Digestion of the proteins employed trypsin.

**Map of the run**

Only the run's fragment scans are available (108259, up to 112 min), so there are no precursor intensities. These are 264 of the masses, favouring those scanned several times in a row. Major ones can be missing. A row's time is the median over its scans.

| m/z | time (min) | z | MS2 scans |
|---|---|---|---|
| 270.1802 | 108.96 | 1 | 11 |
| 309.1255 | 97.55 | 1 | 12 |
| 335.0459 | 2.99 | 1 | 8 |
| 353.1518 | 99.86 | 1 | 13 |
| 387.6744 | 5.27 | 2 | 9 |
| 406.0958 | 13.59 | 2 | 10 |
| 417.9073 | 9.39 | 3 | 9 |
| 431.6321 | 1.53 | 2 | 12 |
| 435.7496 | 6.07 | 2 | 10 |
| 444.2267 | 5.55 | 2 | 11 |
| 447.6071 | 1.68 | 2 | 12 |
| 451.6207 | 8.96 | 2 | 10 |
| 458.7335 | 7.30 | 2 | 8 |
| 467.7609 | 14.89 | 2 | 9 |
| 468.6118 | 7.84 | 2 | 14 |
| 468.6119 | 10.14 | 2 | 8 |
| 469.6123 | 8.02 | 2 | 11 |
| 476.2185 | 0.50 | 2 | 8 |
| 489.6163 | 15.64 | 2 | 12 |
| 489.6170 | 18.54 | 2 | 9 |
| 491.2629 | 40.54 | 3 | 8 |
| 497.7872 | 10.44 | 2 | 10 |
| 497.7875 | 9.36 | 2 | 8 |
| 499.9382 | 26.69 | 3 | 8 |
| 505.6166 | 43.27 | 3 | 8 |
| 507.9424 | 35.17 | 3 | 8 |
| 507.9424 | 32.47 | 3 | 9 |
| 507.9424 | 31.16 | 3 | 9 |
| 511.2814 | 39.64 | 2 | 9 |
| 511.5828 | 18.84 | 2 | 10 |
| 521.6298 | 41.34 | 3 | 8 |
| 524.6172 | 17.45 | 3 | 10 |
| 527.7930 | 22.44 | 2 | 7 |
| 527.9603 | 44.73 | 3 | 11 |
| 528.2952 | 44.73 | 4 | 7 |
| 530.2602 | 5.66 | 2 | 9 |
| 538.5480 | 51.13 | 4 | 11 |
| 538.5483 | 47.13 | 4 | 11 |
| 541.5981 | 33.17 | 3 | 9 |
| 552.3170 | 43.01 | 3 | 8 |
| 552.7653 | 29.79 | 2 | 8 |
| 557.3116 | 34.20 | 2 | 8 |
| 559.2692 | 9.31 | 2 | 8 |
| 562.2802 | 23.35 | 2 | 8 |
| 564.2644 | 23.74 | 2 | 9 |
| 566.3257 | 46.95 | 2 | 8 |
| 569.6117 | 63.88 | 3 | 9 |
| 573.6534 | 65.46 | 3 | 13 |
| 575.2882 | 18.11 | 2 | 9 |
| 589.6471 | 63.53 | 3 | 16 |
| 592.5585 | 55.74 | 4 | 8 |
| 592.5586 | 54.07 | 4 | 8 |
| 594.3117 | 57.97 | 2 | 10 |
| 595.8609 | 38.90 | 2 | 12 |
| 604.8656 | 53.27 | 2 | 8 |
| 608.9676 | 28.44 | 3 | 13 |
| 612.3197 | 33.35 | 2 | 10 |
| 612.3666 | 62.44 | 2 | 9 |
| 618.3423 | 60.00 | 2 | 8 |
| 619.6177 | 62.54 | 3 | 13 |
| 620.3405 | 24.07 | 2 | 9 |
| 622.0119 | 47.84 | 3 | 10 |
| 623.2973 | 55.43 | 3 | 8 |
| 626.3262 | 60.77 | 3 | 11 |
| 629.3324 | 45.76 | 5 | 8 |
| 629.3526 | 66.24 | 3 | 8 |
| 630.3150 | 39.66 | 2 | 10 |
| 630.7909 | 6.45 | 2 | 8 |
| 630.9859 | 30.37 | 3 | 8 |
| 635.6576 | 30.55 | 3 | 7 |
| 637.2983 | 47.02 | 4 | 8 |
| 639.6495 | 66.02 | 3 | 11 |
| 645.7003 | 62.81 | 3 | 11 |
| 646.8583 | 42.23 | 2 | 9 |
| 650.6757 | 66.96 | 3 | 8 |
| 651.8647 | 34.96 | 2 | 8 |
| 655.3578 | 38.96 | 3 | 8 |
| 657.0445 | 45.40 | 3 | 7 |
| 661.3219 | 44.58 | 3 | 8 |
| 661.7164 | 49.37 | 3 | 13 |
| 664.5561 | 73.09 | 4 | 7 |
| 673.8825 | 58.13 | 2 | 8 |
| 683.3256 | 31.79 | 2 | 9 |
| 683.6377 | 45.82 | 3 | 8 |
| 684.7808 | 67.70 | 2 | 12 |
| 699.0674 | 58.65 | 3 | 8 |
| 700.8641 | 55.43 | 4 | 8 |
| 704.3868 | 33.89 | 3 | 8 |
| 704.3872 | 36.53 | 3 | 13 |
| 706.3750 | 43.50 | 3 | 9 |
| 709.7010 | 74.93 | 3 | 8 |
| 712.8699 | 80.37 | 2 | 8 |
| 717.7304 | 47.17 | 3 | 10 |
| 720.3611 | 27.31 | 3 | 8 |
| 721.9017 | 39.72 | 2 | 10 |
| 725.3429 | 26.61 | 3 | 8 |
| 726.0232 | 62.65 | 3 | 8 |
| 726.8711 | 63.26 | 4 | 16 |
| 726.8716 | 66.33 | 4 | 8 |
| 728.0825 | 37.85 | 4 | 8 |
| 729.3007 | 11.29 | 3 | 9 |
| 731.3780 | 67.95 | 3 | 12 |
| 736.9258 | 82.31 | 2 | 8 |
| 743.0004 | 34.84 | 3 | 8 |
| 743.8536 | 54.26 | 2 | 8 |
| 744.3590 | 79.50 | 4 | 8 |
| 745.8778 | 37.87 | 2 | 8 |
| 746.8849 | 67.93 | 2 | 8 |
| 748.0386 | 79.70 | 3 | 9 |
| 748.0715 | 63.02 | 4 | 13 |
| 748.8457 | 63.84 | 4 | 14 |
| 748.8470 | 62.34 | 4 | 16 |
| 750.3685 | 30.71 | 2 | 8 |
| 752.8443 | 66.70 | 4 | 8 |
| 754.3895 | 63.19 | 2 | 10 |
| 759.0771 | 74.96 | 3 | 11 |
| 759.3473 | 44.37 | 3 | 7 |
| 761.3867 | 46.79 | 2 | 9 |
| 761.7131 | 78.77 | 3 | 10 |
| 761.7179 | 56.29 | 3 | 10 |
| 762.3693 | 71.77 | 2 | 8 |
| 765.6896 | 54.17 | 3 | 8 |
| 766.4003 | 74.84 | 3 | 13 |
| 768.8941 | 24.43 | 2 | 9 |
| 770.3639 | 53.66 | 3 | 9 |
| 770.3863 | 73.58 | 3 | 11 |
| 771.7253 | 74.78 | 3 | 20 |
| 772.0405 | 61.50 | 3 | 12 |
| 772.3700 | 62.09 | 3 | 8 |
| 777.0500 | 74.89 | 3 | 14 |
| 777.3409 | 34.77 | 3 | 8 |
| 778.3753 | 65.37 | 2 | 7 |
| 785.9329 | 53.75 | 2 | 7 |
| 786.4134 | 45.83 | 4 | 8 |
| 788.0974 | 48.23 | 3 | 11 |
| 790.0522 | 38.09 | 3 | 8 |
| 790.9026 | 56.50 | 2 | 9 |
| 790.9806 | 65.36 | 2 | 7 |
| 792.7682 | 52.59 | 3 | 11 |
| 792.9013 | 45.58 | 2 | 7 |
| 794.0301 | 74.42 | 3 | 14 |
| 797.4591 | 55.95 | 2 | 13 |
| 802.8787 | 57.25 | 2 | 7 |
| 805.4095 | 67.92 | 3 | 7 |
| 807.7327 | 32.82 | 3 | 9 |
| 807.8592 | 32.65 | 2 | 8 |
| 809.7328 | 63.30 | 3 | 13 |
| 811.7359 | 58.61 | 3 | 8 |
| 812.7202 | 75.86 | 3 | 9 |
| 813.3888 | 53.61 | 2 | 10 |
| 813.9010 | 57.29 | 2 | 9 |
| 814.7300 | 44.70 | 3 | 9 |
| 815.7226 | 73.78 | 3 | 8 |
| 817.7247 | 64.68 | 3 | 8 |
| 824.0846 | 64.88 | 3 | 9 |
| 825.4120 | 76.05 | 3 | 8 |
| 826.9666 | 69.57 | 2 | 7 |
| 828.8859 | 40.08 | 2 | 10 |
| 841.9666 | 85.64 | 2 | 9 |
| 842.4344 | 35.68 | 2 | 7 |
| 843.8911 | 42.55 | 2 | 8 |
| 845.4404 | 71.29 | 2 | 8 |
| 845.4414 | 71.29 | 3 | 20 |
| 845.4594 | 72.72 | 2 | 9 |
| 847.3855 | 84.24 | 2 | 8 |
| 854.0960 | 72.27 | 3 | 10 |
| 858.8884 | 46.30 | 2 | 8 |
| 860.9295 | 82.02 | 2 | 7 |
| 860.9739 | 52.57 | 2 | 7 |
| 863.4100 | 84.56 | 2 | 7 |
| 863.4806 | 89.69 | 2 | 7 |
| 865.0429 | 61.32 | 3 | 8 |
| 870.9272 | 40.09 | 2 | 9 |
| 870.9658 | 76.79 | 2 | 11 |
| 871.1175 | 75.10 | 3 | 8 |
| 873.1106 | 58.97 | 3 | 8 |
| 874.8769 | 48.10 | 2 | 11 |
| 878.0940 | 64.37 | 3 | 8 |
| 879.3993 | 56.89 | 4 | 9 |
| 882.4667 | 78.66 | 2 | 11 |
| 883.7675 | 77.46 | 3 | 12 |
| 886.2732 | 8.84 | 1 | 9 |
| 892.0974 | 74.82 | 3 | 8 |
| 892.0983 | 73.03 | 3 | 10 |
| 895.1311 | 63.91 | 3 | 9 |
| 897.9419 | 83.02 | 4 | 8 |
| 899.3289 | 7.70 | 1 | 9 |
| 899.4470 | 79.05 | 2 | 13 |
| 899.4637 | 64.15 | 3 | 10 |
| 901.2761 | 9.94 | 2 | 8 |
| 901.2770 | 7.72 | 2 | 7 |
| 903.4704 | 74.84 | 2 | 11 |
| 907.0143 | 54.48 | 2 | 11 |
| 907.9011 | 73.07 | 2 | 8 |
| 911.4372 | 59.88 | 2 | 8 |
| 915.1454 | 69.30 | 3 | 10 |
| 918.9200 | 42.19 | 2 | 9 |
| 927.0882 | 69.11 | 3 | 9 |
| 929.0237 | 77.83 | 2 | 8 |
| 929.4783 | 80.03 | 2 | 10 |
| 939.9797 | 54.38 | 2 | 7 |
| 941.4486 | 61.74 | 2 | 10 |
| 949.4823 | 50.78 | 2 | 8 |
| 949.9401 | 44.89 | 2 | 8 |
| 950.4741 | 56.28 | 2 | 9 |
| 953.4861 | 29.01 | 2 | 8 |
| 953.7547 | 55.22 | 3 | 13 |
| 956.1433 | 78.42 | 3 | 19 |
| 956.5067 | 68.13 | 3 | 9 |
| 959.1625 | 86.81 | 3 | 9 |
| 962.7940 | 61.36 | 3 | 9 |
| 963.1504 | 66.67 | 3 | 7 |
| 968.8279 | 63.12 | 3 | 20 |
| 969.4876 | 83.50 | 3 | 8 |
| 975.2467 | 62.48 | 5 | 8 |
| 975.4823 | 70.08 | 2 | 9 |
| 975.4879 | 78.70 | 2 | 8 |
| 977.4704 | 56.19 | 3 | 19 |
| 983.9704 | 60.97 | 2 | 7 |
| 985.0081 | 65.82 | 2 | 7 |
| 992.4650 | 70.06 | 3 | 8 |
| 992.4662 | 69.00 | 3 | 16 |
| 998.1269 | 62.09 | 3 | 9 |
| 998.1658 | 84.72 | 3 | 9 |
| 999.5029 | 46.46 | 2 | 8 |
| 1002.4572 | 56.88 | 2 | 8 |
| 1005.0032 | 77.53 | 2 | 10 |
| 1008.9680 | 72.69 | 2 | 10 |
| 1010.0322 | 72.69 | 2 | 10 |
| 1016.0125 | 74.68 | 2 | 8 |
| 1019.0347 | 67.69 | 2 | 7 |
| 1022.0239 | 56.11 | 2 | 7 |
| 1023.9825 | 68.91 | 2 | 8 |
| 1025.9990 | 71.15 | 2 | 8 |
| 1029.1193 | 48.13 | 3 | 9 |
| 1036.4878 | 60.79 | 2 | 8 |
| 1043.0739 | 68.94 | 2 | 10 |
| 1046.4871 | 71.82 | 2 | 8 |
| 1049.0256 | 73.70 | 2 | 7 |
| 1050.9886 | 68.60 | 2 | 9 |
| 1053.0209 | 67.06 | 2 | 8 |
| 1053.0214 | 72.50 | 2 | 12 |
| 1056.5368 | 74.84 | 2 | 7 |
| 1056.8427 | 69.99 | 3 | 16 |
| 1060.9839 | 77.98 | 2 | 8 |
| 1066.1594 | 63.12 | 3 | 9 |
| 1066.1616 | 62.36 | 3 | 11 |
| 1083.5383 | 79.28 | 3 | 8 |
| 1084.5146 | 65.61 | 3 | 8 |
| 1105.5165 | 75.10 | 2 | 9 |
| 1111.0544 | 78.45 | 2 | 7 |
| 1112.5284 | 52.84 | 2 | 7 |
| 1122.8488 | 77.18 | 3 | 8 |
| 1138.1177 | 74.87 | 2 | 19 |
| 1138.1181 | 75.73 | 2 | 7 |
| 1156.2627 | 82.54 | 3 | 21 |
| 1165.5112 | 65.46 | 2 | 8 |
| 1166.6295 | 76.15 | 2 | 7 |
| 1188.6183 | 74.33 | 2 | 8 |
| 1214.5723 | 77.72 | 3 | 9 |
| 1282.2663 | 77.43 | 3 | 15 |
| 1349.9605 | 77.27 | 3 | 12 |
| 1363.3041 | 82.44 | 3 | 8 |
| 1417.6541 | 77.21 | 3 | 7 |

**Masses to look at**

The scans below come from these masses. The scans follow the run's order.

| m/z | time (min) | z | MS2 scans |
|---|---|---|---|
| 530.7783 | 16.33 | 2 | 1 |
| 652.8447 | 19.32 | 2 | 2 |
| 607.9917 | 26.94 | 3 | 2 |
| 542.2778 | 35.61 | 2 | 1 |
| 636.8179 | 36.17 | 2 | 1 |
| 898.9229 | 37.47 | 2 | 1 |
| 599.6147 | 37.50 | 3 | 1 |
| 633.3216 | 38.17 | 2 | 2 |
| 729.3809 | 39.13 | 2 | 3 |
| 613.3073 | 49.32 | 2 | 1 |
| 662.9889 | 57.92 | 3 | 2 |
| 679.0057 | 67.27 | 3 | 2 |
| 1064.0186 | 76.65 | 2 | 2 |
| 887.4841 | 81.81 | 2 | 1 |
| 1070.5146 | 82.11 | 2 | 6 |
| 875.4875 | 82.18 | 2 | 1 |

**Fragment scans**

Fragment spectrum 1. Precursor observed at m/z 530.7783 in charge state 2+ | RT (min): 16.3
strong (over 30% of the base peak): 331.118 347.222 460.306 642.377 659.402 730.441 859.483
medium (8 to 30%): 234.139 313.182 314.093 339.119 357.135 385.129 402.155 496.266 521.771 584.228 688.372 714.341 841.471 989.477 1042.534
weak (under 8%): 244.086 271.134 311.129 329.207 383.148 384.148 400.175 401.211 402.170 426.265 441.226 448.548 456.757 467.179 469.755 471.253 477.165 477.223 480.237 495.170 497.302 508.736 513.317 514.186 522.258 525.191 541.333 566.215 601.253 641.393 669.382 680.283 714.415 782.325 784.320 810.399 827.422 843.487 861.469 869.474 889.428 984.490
Sequence: SNEAQAILSK - very strong
What each peak is: 234.139 = y2 | 314.093 = b3-NH3 | 331.118 = b3 | 347.222 = y3 | 384.148 = b4-H2O | 385.129 = b4-NH3 | 402.155 = b4 | 426.265 = int QAIL | 460.306 = y4 | 521.771 = precursor-H2O++ | 522.258 = precursor-NH3++ | 584.228 = b6-NH3 | 601.253 = b6 | 641.393 = y6-H2O | 642.377 = y6-NH3 | 659.402 = y6 | 714.341 = b7 | 730.441 = y7 | 810.399 = b8-NH3 | 827.422 = b8 | 841.471 = y8-H2O | 859.483 = y8

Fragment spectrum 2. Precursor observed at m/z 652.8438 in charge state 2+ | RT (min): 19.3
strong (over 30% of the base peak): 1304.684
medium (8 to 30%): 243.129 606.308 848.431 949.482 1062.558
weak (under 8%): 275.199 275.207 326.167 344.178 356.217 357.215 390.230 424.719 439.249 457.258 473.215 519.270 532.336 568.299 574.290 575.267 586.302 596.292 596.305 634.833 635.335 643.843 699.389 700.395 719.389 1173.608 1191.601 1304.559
Sequence: IEITEISEDKK - weak; or IEITELSEDKK - weak
What each peak is for the first candidate: 243.129 = b2 | 275.207 = y2 | 326.167 = int EIT-H2O | 344.178 = int EIT | 356.217 = b3 | 390.230 = y3 | 424.719 = y7++ | 439.249 = b4-H2O | 457.258 = b4 | 519.270 = y4 | 568.299 = b5-H2O | 586.302 = b5 | 596.305 = y10++ | 606.308 = y5 | 643.843 = precursor-H2O++ | 699.389 = b6 | 719.389 = y6 | 848.431 = y7 | 949.482 = y8 | 1062.558 = y9 | 1173.608 = y10-H2O | 1191.601 = y10 | 1304.684 = precursor

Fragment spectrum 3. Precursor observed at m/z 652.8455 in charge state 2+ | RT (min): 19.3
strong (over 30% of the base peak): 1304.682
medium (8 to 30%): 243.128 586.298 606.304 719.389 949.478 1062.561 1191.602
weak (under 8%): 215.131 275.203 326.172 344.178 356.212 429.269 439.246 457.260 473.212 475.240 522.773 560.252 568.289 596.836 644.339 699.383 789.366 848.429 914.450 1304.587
Sequence: IEITEISEDKK - weak; or IEITELSEDKK - weak
What each peak is for the first candidate: 243.128 = b2 | 275.203 = y2 | 344.178 = int EIT | 356.212 = b3 | 429.269 = a4 | 439.246 = b4-H2O | 457.260 = b4 | 475.240 = y8++ | 522.773 = y9-H2O++ | 568.289 = b5-H2O | 586.298 = b5 | 606.304 = y5 | 644.339 = precursor-NH3++ | 699.383 = b6 | 719.389 = y6 | 848.429 = y7 | 949.478 = y8 | 1062.561 = y9 | 1191.602 = y10 | 1304.682 = precursor

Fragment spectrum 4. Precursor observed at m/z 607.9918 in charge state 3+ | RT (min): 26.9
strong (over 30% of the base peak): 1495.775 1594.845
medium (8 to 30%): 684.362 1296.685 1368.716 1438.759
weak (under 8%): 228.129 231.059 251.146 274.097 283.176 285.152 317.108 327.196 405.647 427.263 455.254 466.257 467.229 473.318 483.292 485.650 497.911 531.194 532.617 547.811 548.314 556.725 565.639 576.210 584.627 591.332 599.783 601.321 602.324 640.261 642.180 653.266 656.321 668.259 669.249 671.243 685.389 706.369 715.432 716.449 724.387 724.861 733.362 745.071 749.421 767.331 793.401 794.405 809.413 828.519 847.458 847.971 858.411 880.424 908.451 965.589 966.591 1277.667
Sequence: GAVVGAADSEHIELVAKR - very strong
What each peak is: 228.129 = b3 | 251.146 = int HI | 327.196 = b4 | 427.263 = a6 | 455.254 = b6 | 473.318 = y4 | 483.292 = y8++ | 547.811 = y9++ | 548.314 = y9++ isotope | 591.332 = y10++ | 602.324 = precursor-NH3+++ | 684.362 = y12++ | 715.432 = y6 | 724.861 = b15++ | 828.519 = y7 | 847.458 = y16++ | 965.589 = y8 | 1296.685 = y11 | 1438.759 = y13 | 1495.775 = y14 | 1594.845 = y15

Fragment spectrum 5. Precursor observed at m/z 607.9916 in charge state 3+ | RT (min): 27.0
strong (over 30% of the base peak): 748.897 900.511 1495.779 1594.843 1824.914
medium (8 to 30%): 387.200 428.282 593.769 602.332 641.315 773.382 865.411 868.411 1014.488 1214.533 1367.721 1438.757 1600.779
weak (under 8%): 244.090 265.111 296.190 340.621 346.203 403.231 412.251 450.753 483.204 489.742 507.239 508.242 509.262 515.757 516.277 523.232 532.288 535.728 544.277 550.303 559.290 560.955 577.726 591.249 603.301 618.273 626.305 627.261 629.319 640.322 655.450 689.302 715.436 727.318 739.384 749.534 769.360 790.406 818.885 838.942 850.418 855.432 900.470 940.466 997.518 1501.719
The same precursor as scan 4 and at about the same time. The peaks in common include scan 4's y6, y13, y14 and y15.
Sequence: GAVVGAADSEHIELVAKR - strong
What each peak is: 532.288 = y15+++ | 641.315 = b8 | 715.436 = y6 | 739.384 = y14-H2O++ | 838.942 = y16-NH3++ | 1367.721 = y12 | 1438.757 = y13 | 1495.779 = y14 | 1594.843 = y15

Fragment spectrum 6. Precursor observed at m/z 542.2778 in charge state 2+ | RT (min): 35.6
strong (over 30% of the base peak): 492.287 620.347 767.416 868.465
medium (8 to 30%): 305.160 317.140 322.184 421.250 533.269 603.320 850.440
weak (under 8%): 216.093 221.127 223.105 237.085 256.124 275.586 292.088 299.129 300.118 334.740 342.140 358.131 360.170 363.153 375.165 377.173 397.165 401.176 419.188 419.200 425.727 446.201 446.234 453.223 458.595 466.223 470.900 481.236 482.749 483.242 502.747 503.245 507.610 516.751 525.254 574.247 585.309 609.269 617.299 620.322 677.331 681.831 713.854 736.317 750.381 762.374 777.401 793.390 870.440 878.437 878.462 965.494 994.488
Sequence: TNTFQAVFR - very strong
What each peak is: 216.093 = b2 | 299.129 = b3-H2O | 300.118 = b3-NH3 | 305.160 = y2-NH3 | 317.140 = b3 | 322.184 = y2 | 421.250 = y3 | 425.727 = y7-H2O++ | 446.201 = b4-H2O | 446.234 = int FQAV | 482.749 = y8-H2O++ | 483.242 = y8-NH3++ | 492.287 = y4 | 533.269 = precursor-H2O++ | 574.247 = b5-H2O | 603.320 = y5-NH3 | 620.347 = y5 | 750.381 = y6-NH3 | 762.374 = b7 | 767.416 = y6 | 850.440 = y7-H2O | 868.465 = y7 | 965.494 = y8-NH3

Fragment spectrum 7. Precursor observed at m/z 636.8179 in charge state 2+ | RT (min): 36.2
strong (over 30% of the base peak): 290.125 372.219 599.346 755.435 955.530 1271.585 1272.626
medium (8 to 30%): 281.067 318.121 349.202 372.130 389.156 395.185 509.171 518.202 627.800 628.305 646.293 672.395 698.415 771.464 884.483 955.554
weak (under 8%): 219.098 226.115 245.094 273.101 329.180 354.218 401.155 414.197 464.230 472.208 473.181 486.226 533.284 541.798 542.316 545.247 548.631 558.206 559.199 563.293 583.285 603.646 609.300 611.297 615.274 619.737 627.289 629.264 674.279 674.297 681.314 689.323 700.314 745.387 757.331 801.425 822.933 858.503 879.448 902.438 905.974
Sequence: WMAEGVGAVPGAK - very strong
What each peak is: 226.115 = int PGA | 290.125 = a2 | 318.121 = b2 | 372.219 = y4 | 389.156 = b3 | 518.202 = b4 | 542.316 = y6 | 599.346 = y7 | 628.305 = precursor-NH3++ | 646.293 = a6 | 674.297 = b6 | 698.415 = y8 | 755.435 = y9 | 884.483 = y10 | 955.530 = y11 | 1272.626 = precursor

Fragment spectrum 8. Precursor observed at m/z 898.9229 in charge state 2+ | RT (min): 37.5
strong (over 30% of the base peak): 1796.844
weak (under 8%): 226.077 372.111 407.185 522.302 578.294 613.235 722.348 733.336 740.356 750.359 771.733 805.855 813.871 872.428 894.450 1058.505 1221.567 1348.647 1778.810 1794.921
Sequence: AVYDKYYENETFVR - strong
What each peak is: 522.302 = y4 | 722.348 = b6-H2O | 740.356 = b6 | 813.871 = y12++ | 1348.647 = y10 | 1796.844 = precursor

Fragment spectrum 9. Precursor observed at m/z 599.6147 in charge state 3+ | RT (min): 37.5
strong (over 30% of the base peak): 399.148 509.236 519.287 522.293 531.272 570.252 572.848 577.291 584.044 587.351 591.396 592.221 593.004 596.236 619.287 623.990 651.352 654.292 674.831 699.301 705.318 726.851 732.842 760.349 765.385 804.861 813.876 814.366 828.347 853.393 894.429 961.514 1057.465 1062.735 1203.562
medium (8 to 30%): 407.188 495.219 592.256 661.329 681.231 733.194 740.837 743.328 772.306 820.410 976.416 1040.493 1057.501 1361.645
Sequence: AVYDKYYENETFVR - very strong
What each peak is: 570.252 = int YDKY | 577.291 = b5 | 651.352 = y5 | 674.831 = y10++ | 765.385 = y6 | 804.861 = y12-H2O++ | 813.876 = y12++ | 894.429 = y7 | 1057.501 = y8

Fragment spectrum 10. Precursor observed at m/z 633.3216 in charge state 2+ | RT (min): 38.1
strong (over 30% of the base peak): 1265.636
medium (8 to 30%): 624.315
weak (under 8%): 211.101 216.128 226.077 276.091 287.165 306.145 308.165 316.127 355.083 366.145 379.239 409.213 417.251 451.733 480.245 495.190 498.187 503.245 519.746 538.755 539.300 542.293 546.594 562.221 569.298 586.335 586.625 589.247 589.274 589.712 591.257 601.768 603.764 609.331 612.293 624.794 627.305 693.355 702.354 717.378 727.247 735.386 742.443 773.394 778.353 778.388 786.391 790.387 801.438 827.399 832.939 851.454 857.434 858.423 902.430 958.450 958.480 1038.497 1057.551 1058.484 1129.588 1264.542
Sequence: HAVTAYFIMGR - strong
What each peak is: 624.315 = precursor-H2O++ | 786.391 = y6 | 790.387 = b7 | 857.434 = y7 | 958.480 = y8 | 1057.551 = y9 | 1265.636 = precursor

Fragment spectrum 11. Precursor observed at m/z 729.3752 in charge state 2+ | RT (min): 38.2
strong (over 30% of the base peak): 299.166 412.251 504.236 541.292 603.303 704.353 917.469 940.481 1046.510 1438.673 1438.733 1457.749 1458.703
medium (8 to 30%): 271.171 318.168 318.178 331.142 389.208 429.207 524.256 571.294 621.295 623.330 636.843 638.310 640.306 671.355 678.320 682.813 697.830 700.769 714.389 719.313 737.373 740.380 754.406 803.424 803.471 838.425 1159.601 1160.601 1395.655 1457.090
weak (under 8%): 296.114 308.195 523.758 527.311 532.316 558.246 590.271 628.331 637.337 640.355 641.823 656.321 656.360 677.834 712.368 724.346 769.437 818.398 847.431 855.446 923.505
Sequence: NALLENVTVDANGK - very strong
What each peak is: 271.171 = a3 | 299.166 = b3 | 318.178 = y3 | 389.208 = y4 | 412.251 = b4 | 504.236 = y5 | 523.758 = y10++ | 541.292 = b5 | 571.294 = y11-H2O++ | 603.303 = y6 | 628.331 = y12-NH3++ | 636.843 = y12++ | 637.337 = b6-H2O | 638.310 = b6-NH3 | 704.353 = y7 | 737.373 = b7-NH3 | 754.406 = b7 | 803.424 = y8 | 838.425 = b8-NH3 | 855.446 = b8 | 917.469 = y9 | 1046.510 = y10 | 1159.601 = y11 | 1160.601 = y11 isotope | 1457.749 = precursor

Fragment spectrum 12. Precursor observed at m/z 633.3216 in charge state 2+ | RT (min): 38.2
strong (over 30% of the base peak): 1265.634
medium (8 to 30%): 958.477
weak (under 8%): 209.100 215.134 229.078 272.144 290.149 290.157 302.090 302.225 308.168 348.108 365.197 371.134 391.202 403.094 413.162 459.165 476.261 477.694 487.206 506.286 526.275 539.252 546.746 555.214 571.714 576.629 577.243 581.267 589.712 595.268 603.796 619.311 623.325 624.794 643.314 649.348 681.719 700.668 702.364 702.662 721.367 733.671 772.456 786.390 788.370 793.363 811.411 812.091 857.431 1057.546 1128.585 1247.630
The same precursor as scan 10 and at about the same time. Recurring here: that scan's y6, y7, y8 and y9.
Sequence: HAVTAYFIMGR - very strong
What each peak is: 209.100 = b2 | 290.157 = b3-H2O | 308.168 = b3 | 391.202 = b4-H2O | 476.261 = y4 | 623.325 = y5 | 643.314 = b6 | 786.390 = y6 | 857.431 = y7 | 958.477 = y8 | 1057.546 = y9 | 1128.585 = y10 | 1265.634 = precursor

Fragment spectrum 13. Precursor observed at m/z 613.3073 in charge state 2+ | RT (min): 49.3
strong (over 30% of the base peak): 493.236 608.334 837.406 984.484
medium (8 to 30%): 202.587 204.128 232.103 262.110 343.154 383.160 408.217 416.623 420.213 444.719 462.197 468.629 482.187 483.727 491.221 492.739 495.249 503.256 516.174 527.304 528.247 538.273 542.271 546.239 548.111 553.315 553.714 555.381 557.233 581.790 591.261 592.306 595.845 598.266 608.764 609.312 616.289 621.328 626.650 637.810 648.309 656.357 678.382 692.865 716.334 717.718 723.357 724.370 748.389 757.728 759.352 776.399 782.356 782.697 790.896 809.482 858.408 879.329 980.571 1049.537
Sequence: AAVFNDLSGFGK - very strong
What each peak is: 204.128 = y2 | 408.217 = y4 | 483.727 = y9-H2O++ | 492.739 = y9++ | 495.249 = y5 | 503.256 = b5 | 542.271 = y10++ | 608.334 = y6 | 723.357 = y7 | 837.406 = y8 | 858.408 = b9-NH3 | 984.484 = y9

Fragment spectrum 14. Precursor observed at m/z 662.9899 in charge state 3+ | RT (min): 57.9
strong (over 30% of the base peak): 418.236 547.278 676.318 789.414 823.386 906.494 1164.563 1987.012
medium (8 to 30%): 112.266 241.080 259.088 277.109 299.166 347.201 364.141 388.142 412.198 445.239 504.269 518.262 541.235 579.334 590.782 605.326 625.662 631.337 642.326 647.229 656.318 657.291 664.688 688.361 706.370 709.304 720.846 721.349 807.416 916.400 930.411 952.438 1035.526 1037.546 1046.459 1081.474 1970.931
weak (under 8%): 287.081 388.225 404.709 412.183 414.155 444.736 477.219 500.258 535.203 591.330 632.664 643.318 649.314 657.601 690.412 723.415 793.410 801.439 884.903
Sequence: SEFKLTTVEEFEEATAR - very strong
What each peak is: 241.080 = int EE-H2O | 259.088 = int EE | 347.201 = y3 | 364.141 = b3 | 412.198 = y7++ | 418.236 = y4 | 444.736 = b8-H2O++ | 445.239 = b8-NH3++ | 518.262 = b9++ | 541.235 = y9++ | 547.278 = y5 | 590.782 = y10++ | 605.326 = b5 | 656.318 = b11++ | 676.318 = y6 | 688.361 = b6-H2O | 706.370 = b6 | 720.846 = b12++ | 721.349 = b12++ isotope | 789.414 = b7-H2O | 807.416 = b7 | 823.386 = y7 | 906.494 = b8 | 952.438 = y8 | 1035.526 = b9 | 1081.474 = y9 | 1164.563 = b10

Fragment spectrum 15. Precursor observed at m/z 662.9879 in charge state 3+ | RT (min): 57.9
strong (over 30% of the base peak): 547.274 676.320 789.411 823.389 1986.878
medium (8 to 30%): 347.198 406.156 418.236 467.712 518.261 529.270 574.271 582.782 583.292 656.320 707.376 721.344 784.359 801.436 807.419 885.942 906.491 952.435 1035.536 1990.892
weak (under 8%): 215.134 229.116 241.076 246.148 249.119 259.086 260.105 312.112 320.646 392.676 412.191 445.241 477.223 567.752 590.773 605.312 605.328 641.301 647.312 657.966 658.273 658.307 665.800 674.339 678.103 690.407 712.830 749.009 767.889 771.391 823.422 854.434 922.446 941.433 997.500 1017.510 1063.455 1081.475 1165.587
Same precursor as scan 14 and at about the same time. The peaks in common include scan 14's y4, y5, y6, y7, y7++, y8, y9 and y10++.
Sequence: SEFKLTTVEEFEEATAR - very strong
What each peak is: 229.116 = int VE | 347.198 = y3 | 406.156 = int EEF | 412.191 = y7++ | 418.236 = y4 | 445.241 = b8-NH3++ | 467.712 = y8-H2O++ | 518.261 = b9++ | 529.270 = y5-H2O | 547.274 = y5 | 574.271 = b10-NH3++ | 582.782 = b10++ | 590.773 = y10++ | 605.328 = b5 | 641.301 = y11++ | 647.312 = b11-H2O++ | 656.320 = b11++ | 658.307 = y6-H2O | 676.320 = y6 | 789.411 = b7-H2O | 807.419 = b7 | 823.389 = y7 | 885.942 = y15++ | 906.491 = b8 | 952.435 = y8 | 1017.510 = b9-H2O | 1035.536 = b9 | 1063.455 = y9-H2O | 1081.475 = y9

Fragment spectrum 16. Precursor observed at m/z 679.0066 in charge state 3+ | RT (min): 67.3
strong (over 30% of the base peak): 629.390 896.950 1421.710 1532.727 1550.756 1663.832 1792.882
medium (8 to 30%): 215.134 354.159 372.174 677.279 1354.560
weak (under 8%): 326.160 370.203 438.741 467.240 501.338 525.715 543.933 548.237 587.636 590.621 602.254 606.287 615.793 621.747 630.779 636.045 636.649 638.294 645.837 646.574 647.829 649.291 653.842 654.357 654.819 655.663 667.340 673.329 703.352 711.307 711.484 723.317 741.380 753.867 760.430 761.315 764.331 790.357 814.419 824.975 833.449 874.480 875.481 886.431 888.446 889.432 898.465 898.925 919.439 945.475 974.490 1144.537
Sequence: EIELEDRFENMGAQLIK - very strong
What each peak is: 215.134 = a2 | 354.159 = b3-H2O | 370.203 = int GAQL | 372.174 = b3 | 467.240 = b4-H2O | 501.338 = y4 | 629.390 = y6 | 638.294 = b10++ | 653.842 = y11++ | 673.329 = precursor-NH3+++ | 711.307 = b6-H2O | 723.317 = b12-H2O++ | 760.430 = y7 | 874.480 = y8 | 875.481 = y8 isotope | 888.446 = y15-NH3++ | 896.950 = y15++ | 1421.710 = y12 | 1532.727 = y13-H2O | 1550.756 = y13 | 1663.832 = y14 | 1792.882 = y15

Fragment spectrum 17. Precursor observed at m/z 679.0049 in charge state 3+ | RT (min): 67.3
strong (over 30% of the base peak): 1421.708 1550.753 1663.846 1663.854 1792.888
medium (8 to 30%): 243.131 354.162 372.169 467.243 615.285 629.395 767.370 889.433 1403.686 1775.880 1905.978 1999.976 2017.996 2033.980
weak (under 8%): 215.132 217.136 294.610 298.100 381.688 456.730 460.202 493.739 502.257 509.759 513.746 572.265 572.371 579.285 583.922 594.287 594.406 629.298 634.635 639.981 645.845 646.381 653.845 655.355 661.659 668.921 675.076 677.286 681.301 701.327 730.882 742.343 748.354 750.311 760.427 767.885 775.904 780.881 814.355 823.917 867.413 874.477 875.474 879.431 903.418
Same precursor as scan 16 and at about the same time. The peaks in common include that scan's y6, y7, y8, y11++, y12, y13, y14 and y15.
Sequence: EIELEDRFENMGAQLIK - very strong
What each peak is: 243.131 = b2 | 354.162 = b3-H2O | 372.169 = b3 | 467.243 = b4-H2O | 502.257 = y9++ | 572.265 = b9-H2O++ | 572.371 = y5 | 629.298 = b10-H2O++ | 629.395 = y6 | 653.845 = y11++ | 760.427 = y7 | 767.370 = y13-NH3++ | 823.917 = y14-NH3++ | 867.413 = b7-H2O | 874.477 = y8 | 875.474 = y8 isotope | 1403.686 = y12-H2O | 1421.708 = y12 | 1550.753 = y13 | 1663.846 = y14 | 1775.880 = y15-NH3 | 1792.888 = y15 | 1905.978 = y16

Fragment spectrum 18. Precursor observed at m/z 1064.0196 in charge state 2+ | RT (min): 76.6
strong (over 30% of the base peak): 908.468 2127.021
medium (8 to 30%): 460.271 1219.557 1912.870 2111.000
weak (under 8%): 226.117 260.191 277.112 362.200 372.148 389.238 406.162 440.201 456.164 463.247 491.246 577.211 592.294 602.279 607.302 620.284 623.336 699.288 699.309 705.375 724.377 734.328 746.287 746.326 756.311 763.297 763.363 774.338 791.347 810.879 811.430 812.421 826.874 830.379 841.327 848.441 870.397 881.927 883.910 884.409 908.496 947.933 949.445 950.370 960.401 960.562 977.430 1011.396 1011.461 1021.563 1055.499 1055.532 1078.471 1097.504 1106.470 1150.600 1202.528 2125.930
Sequence: unknown

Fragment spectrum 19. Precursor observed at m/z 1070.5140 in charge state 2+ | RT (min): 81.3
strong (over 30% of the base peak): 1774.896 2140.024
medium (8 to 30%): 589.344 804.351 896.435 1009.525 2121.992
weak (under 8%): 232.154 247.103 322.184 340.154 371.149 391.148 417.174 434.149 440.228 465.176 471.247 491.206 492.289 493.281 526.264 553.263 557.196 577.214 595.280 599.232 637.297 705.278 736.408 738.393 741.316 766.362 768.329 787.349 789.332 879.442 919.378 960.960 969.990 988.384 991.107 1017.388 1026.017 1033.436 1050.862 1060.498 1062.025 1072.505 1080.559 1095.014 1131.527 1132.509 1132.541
Sequence: SDYPNQVNNVLC(+57.02)FPGLFR - very strong
What each peak is: 322.184 = y2 | 492.289 = y4 | 577.214 = b5 | 589.344 = y5 | 705.278 = b6 | 736.408 = y6 | 804.351 = b7 | 879.442 = y15-NH3++ | 896.435 = y7 | 960.960 = y16-NH3++ | 1009.525 = y8 | 1774.896 = y15 | 2140.024 = precursor

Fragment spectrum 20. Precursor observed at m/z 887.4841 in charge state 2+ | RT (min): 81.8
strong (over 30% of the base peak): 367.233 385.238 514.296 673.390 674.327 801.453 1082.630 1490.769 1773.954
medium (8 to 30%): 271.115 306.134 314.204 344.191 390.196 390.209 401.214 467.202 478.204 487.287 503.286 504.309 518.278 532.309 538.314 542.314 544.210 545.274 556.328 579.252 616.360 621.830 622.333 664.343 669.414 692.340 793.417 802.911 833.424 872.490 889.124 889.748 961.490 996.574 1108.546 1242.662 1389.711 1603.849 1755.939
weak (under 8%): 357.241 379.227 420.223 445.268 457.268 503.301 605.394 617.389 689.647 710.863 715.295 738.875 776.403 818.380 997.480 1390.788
Sequence: GLITFC(+57.02)PLAQGLLTNR - very strong
What each peak is: 367.233 = b4-H2O | 385.238 = b4 | 390.209 = y3 | 503.286 = y4 | 514.296 = b5-H2O | 532.309 = b5 | 621.830 = y11++ | 622.333 = y11++ isotope | 664.343 = a6 | 673.390 = y6 | 674.327 = b6-H2O | 692.340 = b6 | 793.417 = y14-H2O++ | 801.453 = y7 | 872.490 = y8 | 1082.630 = y10 | 1242.662 = y11 | 1389.711 = y12 | 1490.769 = y13 | 1603.849 = y14 | 1773.954 = precursor

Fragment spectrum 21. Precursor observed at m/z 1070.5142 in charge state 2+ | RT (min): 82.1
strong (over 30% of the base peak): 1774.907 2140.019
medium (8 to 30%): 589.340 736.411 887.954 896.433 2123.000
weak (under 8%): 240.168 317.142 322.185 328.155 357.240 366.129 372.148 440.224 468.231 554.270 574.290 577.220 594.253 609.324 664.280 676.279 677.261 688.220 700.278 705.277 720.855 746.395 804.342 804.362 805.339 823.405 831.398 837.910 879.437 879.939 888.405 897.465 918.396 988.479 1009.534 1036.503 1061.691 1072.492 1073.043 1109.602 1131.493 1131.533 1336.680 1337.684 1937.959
The same precursor as scan 19. Shared peaks include that scan's b6, b7, y2, y5, y6, y7, y8 and y15.
Sequence: SDYPNQVNNVLC(+57.02)FPGLFR - very strong
What each peak is: 322.185 = y2 | 366.129 = b3 | 577.220 = b5 | 589.340 = y5 | 705.277 = b6 | 736.411 = y6 | 804.362 = b7 | 879.437 = y15-NH3++ | 887.954 = y15++ | 896.433 = y7 | 918.396 = b8 | 1009.534 = y8 | 1131.493 = b10 | 1336.680 = y11 | 1337.684 = y11 isotope | 1774.907 = y15 | 1937.959 = y16 | 2140.019 = precursor

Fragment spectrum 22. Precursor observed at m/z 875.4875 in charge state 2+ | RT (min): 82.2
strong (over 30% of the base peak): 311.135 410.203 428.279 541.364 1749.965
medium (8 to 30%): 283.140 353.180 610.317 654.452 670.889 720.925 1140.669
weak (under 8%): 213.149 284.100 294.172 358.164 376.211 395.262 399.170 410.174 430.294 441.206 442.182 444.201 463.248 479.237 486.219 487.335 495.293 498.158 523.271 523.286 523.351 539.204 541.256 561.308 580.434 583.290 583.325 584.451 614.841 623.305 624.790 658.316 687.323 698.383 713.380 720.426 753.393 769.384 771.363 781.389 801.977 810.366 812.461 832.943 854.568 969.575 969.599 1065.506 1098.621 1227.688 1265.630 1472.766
Sequence: FYVLSGNDSLILPALK - very strong
What each peak is: 283.140 = a2 | 311.135 = b2 | 395.262 = int ILPA | 410.203 = b3 | 428.279 = y4 | 495.293 = a4 | 523.286 = b4 | 541.364 = y5 | 610.317 = b5 | 654.452 = y6 | 670.889 = y13++ | 720.426 = y14++ | 720.925 = y14++ isotope | 753.393 = a7 | 781.389 = b7 | 854.568 = y8 | 969.599 = y9 | 1140.669 = y11 | 1227.688 = y12 | 1472.766 = b14-H2O | 1749.965 = precursor

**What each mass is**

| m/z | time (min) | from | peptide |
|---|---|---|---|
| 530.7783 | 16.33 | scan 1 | SNEAQAILSK |
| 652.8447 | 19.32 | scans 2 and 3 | IEITEISEDKK (I or L uncertain) |
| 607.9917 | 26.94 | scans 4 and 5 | GAVVGAADSEHIELVAKR |
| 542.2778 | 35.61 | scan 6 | TNTFQAVFR |
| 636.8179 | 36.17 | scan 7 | WMAEGVGAVPGAK |
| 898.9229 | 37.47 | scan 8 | AVYDKYYENETFVR |
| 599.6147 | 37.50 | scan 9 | AVYDKYYENETFVR |
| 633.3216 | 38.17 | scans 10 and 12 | HAVTAYFIMGR |
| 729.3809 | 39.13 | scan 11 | NALLENVTVDANGK |
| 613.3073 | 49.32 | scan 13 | AAVFNDLSGFGK |
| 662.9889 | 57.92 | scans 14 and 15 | SEFKLTTVEEFEEATAR |
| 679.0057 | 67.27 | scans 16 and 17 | EIELEDRFENMGAQLIK |
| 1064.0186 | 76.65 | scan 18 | no label |
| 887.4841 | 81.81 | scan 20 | GLITFC(+57.02)PLAQGLLTNR |
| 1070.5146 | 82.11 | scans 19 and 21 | SDYPNQVNNVLC(+57.02)FPGLFR |
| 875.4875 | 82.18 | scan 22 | FYVLSGNDSLILPALK |